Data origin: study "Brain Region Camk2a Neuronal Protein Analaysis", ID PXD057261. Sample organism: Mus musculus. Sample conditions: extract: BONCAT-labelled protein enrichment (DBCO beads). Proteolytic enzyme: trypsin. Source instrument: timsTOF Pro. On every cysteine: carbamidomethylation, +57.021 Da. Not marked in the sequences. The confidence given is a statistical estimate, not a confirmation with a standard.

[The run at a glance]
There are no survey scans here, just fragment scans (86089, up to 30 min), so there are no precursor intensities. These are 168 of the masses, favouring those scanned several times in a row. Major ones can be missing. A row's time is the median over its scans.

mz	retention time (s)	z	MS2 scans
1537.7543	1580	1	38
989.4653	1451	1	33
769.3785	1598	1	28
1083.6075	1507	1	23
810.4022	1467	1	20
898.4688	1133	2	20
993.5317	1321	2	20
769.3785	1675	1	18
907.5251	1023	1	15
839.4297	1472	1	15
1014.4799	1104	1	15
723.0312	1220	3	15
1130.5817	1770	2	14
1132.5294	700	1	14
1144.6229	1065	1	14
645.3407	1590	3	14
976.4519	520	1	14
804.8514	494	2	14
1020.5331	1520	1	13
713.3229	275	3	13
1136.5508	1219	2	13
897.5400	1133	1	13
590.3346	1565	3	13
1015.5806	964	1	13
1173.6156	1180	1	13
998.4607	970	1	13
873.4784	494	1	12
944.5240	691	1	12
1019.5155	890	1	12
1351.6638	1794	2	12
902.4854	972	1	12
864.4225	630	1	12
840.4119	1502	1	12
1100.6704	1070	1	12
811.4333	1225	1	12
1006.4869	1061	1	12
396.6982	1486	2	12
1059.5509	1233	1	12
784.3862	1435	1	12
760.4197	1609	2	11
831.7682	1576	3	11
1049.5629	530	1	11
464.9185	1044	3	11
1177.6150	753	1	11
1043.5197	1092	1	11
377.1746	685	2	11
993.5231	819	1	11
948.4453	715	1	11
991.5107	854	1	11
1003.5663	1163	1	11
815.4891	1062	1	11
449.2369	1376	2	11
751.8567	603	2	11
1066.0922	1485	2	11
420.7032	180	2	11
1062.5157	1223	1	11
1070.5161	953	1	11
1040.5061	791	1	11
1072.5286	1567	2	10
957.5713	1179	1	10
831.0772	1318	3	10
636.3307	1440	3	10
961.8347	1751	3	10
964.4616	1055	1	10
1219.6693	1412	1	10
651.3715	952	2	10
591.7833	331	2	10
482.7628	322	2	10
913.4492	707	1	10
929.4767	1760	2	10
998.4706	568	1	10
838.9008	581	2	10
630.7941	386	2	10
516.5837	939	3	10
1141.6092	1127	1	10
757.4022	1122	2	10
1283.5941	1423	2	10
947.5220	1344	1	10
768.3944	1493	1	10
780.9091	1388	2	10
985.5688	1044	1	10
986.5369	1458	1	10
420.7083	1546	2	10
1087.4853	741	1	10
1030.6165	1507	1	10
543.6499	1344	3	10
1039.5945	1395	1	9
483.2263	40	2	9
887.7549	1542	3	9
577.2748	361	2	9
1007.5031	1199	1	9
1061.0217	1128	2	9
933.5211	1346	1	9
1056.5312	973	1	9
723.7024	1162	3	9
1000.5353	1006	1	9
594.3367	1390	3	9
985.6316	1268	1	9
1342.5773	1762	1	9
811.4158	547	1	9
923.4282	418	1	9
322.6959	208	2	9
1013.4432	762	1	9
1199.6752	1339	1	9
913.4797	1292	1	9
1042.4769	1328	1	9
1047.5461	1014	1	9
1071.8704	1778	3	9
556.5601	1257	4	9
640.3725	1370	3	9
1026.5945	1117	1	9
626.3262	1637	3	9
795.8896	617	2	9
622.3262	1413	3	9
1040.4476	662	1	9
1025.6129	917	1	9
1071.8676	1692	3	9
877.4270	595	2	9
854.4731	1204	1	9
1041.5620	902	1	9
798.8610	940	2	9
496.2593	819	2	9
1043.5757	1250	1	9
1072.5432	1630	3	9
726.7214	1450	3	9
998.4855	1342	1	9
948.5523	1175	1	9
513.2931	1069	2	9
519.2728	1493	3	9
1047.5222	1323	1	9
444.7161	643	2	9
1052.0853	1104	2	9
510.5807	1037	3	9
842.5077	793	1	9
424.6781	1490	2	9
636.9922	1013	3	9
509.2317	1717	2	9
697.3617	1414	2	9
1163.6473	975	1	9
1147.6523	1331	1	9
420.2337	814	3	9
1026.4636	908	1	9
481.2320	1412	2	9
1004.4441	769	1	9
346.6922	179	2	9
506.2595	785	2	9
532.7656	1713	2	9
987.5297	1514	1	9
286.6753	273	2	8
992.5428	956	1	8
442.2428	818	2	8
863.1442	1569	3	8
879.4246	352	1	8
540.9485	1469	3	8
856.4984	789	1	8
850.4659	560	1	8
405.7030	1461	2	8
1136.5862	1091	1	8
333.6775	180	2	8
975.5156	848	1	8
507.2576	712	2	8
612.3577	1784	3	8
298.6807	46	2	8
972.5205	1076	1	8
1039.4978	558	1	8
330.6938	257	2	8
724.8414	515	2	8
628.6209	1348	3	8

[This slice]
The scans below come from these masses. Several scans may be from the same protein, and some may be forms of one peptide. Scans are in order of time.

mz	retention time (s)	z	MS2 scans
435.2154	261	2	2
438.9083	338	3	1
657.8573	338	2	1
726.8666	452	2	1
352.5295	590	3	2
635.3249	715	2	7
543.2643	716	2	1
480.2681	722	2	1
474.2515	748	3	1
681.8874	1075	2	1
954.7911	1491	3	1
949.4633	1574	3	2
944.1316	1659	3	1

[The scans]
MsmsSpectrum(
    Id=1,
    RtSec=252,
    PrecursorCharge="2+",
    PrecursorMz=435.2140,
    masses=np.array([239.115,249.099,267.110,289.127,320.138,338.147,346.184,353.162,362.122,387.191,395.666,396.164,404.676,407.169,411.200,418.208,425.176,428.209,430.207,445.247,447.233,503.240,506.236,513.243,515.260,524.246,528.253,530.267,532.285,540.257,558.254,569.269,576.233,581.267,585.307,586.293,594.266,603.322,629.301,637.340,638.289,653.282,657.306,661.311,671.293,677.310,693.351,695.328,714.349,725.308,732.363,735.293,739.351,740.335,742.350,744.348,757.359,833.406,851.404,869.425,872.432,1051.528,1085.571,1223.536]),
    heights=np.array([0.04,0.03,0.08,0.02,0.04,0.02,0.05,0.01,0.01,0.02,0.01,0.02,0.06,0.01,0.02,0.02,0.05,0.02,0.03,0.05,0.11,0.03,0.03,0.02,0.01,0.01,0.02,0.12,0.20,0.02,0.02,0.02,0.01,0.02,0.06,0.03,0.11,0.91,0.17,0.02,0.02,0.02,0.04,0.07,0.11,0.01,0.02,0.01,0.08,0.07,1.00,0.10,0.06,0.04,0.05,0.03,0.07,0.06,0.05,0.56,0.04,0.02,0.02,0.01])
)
Candidate peptides:
1. HEASVGGGR 0.99
From: Myeloid leukemia factor 2 (Mlf2, Q99KX1)
What each peak is:
239.115 → a2+
249.099 → b2-H2O+
267.110 → b2+
320.138 → b3-H2O+
338.147 → b3+
346.184 → y4+
407.169 → b4-H2O+
425.176 → b4+
445.247 → y5+
506.236 → b5-H2O+
515.260 → y6-NH3+
524.246 → b5+
532.285 → y6+
581.267 → b6+
585.307 → y7-H2O+
586.293 → y7-NH3+
603.322 → y7+
638.289 → b7+
677.310 → b8-H2O+
714.349 → y8-H2O+
732.363 → y8+
869.425 → prec+

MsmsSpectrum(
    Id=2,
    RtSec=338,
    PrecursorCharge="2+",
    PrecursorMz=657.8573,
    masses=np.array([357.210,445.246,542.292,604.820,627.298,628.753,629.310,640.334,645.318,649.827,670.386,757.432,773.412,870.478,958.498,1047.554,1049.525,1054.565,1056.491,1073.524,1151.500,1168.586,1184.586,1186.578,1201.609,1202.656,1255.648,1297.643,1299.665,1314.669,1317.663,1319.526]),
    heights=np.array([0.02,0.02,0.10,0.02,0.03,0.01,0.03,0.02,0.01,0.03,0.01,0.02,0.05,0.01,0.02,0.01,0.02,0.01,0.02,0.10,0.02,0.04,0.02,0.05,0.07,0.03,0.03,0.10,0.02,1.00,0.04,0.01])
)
Candidate peptides:
1. LKDSNSKPPSNK 0.99
From: Neurabin-1 (Ppp1r9a, H3BJD6)
What each peak is:
357.210 → b3+
445.246 → y4+
542.292 → y5+
627.298 → b6-H2O+
645.318 → b6+
670.386 → y6+
757.432 → y7+
773.412 → b7+
870.478 → b8+
958.498 → y9+
1054.565 → b10+
1056.491 → y10-NH3+
1073.524 → y10+
1168.586 → b11+
1184.586 → y11-NH3+
1201.609 → y11+

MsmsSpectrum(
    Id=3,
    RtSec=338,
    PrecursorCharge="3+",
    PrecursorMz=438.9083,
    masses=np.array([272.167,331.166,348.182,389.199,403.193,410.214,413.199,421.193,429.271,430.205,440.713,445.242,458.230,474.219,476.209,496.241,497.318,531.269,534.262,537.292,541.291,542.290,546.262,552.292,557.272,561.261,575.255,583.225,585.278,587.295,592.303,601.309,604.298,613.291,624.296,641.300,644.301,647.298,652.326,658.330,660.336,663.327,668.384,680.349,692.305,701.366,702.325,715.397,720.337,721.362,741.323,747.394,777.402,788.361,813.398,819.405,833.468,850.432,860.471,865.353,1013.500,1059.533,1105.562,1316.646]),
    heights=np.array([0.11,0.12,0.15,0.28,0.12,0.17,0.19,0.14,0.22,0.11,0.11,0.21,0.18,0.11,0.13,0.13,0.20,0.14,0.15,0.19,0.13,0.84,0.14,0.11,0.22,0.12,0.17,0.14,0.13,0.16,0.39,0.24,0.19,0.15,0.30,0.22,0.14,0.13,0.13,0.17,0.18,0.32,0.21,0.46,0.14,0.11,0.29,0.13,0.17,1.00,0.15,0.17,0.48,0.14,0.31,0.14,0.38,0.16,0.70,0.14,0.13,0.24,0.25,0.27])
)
Candidate peptides:
1. LKDSNSKPPSNK 0.90
From: Neurabin-1 (Ppp1r9a, H3BJD6)
What each peak is:
331.166 → y3-NH3+
348.182 → y3+
445.242 → y4+
542.290 → y5+
592.303 → y11-H2O++
601.309 → y11++

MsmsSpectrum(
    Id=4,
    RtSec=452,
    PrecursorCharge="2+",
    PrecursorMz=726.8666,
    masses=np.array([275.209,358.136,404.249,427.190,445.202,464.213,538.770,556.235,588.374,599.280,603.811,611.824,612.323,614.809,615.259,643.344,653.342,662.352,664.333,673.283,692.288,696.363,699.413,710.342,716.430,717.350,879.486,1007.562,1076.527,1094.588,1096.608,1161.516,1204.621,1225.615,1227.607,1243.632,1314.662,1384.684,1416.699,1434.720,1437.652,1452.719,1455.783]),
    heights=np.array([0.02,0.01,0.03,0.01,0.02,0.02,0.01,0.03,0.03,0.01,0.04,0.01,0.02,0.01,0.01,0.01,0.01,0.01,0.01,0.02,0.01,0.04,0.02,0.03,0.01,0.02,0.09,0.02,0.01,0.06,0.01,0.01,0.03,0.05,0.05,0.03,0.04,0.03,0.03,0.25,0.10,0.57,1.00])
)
Candidate peptides:
1. ETQSQYQALEKK 0.90
From: Neurabin-1 (Ppp1r9a, H3BJD6)
What each peak is:
275.209 → y2+
404.249 → y3+
556.235 → b5-H2O+
588.374 → y5+
611.824 → y10++
653.342 → y11-H2O++
662.352 → y11++
699.413 → y6-NH3+
716.430 → y6+
879.486 → y7+
1007.562 → y8+
1094.588 → y9+
1161.516 → b10-NH3+
1204.621 → y10-H2O+

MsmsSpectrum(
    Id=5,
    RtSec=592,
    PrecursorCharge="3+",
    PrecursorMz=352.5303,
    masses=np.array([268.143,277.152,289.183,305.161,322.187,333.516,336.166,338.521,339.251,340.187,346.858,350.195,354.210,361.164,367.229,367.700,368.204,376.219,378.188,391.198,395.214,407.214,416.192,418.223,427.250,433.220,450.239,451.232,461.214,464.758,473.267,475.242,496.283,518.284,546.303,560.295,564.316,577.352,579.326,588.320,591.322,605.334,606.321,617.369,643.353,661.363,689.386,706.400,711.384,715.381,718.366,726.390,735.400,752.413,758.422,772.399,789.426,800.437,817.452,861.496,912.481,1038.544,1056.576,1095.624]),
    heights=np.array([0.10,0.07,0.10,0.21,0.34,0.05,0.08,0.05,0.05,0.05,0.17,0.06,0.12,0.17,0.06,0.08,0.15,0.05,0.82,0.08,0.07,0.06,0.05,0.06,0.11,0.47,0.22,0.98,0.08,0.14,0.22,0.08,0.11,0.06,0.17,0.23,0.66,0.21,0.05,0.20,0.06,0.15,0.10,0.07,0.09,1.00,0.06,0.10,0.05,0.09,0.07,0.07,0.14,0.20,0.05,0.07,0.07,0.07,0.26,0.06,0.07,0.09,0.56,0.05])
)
Candidate peptides: unassigned

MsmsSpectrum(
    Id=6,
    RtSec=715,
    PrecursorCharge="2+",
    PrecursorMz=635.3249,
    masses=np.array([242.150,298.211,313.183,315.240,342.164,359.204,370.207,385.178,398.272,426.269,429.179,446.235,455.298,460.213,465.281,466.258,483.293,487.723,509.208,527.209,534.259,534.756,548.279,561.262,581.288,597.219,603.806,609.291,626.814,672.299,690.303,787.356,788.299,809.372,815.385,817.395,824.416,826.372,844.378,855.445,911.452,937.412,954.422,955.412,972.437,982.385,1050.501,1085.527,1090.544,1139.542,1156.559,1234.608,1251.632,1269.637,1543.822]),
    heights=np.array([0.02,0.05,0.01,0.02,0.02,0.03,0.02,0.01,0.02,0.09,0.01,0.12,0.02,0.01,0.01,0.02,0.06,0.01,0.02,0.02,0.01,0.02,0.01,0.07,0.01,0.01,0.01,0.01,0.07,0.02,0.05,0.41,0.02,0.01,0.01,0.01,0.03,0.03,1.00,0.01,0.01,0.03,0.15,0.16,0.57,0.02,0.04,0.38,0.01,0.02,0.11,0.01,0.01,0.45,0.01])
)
Candidate peptides:
1. LAIQGPEDSPSR 0.99
From: Myeloid leukemia factor 2 (Mlf2, Q99KX1)
What each peak is:
242.150 → int IQ
298.211 → b3+
359.204 → y3+
370.207 → int AIQG
385.178 → y7-H2O++
426.269 → b4+
446.235 → y4+
455.298 → a5+
465.281 → b5-H2O+
483.293 → b5+
534.259 → y10-H2O++
534.756 → y10-NH3++
561.262 → y5+
626.814 → prec-NH3++
672.299 → y6-H2O+
690.303 → y6+
787.356 → y7+
824.416 → b8+
826.372 → y8-H2O+
844.378 → y8+
911.452 → b9+
954.422 → y9-H2O+
955.412 → y9-NH3+
972.437 → y9+
1085.527 → y10+
1139.542 → y11-NH3+
1156.559 → y11+
1269.637 → prec+

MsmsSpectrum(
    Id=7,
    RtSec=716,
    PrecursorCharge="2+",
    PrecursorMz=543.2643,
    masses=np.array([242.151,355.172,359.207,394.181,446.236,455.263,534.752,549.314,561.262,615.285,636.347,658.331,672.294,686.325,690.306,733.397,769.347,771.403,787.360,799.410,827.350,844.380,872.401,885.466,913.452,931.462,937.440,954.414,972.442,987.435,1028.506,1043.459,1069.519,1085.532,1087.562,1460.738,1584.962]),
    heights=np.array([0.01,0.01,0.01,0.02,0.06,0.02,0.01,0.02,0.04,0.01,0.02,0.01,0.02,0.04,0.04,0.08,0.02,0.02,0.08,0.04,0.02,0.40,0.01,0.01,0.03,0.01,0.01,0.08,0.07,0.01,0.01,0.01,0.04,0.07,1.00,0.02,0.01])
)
Against scan 6, the neutral mass is about 184.12 Da lighter. Recurring here: scan 6's y3+, y4+, y5+, y6+, y7+, y8+ and y9+. Shifted by that mass: that scan's b4+ to 242.151 (b2+ here).
Candidate peptides:
1. IQGPEDSPSR 0.99
From: Myeloid leukemia factor 2 (Mlf2, Q99KX1)
What each peak is:
242.151 → b2+
359.207 → y3+
394.181 → y7++
446.236 → y4+
534.752 → prec-NH3++
561.262 → y5+
672.294 → y6-H2O+
690.306 → y6+
769.347 → y7-H2O+
787.360 → y7+
827.350 → y8-NH3+
844.380 → y8+
972.442 → y9+

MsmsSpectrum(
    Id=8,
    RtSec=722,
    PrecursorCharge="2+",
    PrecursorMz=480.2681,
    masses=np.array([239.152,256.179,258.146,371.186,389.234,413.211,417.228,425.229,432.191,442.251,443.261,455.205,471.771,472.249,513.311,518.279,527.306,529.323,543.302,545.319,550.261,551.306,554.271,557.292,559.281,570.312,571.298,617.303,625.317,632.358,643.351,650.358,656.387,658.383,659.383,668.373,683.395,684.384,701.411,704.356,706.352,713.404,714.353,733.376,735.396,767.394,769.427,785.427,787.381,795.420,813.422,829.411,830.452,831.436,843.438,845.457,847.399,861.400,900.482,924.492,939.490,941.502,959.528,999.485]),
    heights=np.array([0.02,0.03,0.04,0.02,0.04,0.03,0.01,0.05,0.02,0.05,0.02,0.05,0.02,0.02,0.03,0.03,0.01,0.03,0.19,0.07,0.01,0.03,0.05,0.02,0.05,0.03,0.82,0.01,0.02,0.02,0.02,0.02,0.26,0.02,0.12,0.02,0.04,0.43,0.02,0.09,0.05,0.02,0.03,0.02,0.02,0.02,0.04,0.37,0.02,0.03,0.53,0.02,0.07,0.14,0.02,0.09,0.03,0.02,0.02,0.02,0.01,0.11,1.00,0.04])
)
Candidate peptides:
1. VRWELEK 0.95
From: Neurabin-1 (Ppp1r9a, H3BJD6)
What each peak is:
239.152 → b2-NH3+
256.179 → b2+
258.146 → y2-H2O+
389.234 → y3+
425.229 → b3-NH3+
442.251 → b3+
518.279 → y4+
543.302 → a4+
554.271 → b4-NH3+
571.298 → b4+
656.387 → a5+
684.384 → b5+
704.356 → y5+
785.427 → a6+
795.420 → b6-H2O+
813.422 → b6+
843.438 → y6-NH3+
959.528 → prec+

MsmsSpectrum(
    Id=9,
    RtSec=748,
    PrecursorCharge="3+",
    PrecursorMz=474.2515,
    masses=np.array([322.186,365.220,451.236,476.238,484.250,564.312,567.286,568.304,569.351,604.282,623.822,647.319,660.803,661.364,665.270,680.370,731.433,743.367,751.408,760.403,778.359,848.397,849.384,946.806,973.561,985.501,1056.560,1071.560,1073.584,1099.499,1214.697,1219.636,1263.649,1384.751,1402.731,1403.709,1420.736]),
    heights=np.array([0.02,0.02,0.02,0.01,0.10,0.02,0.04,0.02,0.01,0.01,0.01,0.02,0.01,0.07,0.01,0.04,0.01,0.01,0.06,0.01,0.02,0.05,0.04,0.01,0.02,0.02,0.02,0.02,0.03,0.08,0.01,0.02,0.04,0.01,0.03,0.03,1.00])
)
Candidate peptides:
1. (+27.99)-YRQQRPLEFR 0.35
From: Myeloid leukemia factor 2 (Mlf2, Q99KX1), if the peptide is right
What each peak is:
322.186 → y2+
564.312 → y4+
604.282 → b4+
623.822 → b9++
661.364 → y5+
1056.560 → y8-NH3+
1073.584 → y8+
1420.736 → prec+

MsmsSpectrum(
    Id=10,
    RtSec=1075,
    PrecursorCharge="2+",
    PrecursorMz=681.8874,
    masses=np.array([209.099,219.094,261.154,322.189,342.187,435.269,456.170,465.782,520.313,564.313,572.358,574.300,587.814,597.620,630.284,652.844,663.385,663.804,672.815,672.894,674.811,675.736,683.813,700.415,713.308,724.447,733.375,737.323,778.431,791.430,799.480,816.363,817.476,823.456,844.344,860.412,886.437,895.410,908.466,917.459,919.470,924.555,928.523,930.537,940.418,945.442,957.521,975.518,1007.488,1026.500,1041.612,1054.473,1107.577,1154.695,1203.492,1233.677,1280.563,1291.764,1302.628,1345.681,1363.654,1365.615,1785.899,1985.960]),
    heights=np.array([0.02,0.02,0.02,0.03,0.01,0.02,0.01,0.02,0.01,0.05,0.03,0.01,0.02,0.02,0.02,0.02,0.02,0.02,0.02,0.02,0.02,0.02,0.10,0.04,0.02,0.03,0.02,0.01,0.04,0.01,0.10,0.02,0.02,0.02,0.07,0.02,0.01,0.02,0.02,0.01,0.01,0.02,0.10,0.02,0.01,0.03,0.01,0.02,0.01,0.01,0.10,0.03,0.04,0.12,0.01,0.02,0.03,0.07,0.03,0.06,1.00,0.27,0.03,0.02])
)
Candidate peptides:
1. AHLLEVQGLQVR 0.90
From: Neurabin-1 (Ppp1r9a, H3BJD6)
What each peak is:
322.189 → b3+
435.269 → b4+
564.313 → b5+
572.358 → y5+
663.385 → b6+
672.894 → prec-H2O++
700.415 → y6+
799.480 → y7+
928.523 → y8+
1041.612 → y9+
1154.695 → y10+
1291.764 → y11+

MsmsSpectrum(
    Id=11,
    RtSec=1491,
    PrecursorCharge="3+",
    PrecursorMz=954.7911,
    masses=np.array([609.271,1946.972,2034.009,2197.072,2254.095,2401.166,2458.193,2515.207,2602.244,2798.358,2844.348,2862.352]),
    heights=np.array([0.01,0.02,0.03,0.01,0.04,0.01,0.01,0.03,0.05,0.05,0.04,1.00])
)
Candidate peptides:
1. M(+15.99)LSGGFGYSPFLSITDGNM(+15.99)PATRPASR 0.90
From: Myeloid leukemia factor 2 (Mlf2, Q99KX1)
What each peak is:
609.271 → b6+
1946.972 → y18+
2034.009 → y19+
2197.072 → y20+
2254.095 → y21+
2401.166 → y22+
2458.193 → y23+
2515.207 → y24+
2602.244 → y25+
2862.352 → prec+

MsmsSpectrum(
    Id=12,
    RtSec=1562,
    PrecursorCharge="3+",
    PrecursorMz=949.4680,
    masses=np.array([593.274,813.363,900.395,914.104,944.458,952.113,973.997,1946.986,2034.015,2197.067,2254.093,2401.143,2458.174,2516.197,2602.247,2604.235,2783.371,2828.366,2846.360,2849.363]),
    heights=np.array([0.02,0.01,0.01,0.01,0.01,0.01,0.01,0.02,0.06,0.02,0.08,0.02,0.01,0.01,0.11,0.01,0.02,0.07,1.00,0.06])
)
Relative to scan 11, this peptide measures about 15.97 Da lighter. The peaks in common include that scan's y18+, y19+, y20+, y21+, y22+, y23+ and y25+.
Candidate peptides:
1. MLSGGFGYSPFLSITDGNM(+15.99)PATRPASR 0.90
From: Myeloid leukemia factor 2 (Mlf2, Q99KX1)
What each peak is:
593.274 → b6+
813.363 → b8+
900.395 → b9+
973.997 → y18++
1946.986 → y18+
2034.015 → y19+
2197.067 → y20+
2254.093 → y21+
2401.143 → y22+
2458.174 → y23+
2602.247 → y25+
2846.360 → prec+

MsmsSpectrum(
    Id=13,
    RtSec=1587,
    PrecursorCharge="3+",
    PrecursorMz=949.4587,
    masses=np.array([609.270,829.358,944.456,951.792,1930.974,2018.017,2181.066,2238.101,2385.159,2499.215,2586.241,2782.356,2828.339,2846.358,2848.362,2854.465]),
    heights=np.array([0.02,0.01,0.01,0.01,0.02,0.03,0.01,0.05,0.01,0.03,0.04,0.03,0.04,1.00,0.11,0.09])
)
Compared with scan 11, the neutral mass is about 16.00 Da lighter. Shared peaks include scan 11's b6+. Moved by the same mass: that scan's y18+ to 1930.974, y19+ to 2018.017, y20+ to 2181.066, y21+ to 2238.101, y22+ to 2385.159.
Candidate peptides:
1. M(+15.99)LSGGFGYSPFLSITDGNMPATRPASR 0.90
From: Myeloid leukemia factor 2 (Mlf2, Q99KX1)
What each peak is:
609.270 → b6+
829.358 → b8+
1930.974 → y18+
2018.017 → y19+
2181.066 → y20+
2238.101 → y21+
2385.159 → y22+
2499.215 → y24+
2586.241 → y25+
2846.358 → prec+

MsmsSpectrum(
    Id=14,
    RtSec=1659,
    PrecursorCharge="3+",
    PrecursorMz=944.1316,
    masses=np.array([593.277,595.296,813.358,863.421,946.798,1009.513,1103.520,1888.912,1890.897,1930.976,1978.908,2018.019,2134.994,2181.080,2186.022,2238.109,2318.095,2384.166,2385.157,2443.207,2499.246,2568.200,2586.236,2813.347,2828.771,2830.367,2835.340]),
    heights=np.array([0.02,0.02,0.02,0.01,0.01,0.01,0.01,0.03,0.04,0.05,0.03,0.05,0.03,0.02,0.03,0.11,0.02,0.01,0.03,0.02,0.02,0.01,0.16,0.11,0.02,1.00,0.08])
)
Against scan 13, the neutral mass is about 15.98 Da lighter. Recurring here: that scan's y18+, y19+, y20+, y21+, y22+, y24+ and y25+. Shifted by that mass: that scan's b6+ to 593.277, b8+ to 813.358.
Candidate peptides:
1. MLSGGFGYSPFLSITDGNMPATRPASR 0.90
From: Myeloid leukemia factor 2 (Mlf2, Q99KX1)
What each peak is:
593.277 → b6+
813.358 → b8+
1009.513 → y19++
1930.976 → y18+
2018.019 → y19+
2181.080 → y20+
2238.109 → y21+
2385.157 → y22+
2499.246 → y24+
2568.200 → y25-H2O+
2586.236 → y25+
2830.367 → prec+

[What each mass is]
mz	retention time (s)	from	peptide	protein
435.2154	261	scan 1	HEASVGGGR	Mlf2
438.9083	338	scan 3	LKDSNSKPPSNK	Ppp1r9a
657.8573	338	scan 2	LKDSNSKPPSNK	Ppp1r9a
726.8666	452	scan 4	ETQSQYQALEKK	Ppp1r9a
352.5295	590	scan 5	unlabelled	-
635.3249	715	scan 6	LAIQGPEDSPSR	Mlf2
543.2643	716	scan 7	IQGPEDSPSR	Mlf2
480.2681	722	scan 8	VRWELEK	Ppp1r9a
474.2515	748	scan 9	(+27.99)-YRQQRPLEFR (only a guess)	Mlf2, if the peptide is right
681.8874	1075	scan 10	AHLLEVQGLQVR	Ppp1r9a
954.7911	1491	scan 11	M(+15.99)LSGGFGYSPFLSITDGNM(+15.99)PATRPASR	Mlf2
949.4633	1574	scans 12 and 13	M(+15.99)LSGGFGYSPFLSITDGNMPATRPASR	Mlf2
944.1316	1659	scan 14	MLSGGFGYSPFLSITDGNMPATRPASR	Mlf2

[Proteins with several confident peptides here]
- Scans 1, 6, 7, 11, 12, 13 and 14: 4 peptides of Myeloid leukemia factor 2 (Mlf2, Q99KX1). These scans cover residues 30-56, 213-221 and 229-240 of its 247 residues. Scan 9 may belong here too.
- Scans 2, 3, 4, 8 and 10: 4 peptides of Neurabin-1 (Ppp1r9a, H3BJD6). These scans cover residues 252-263, 710-716, 753-764 and 799-810 of its 1292 residues.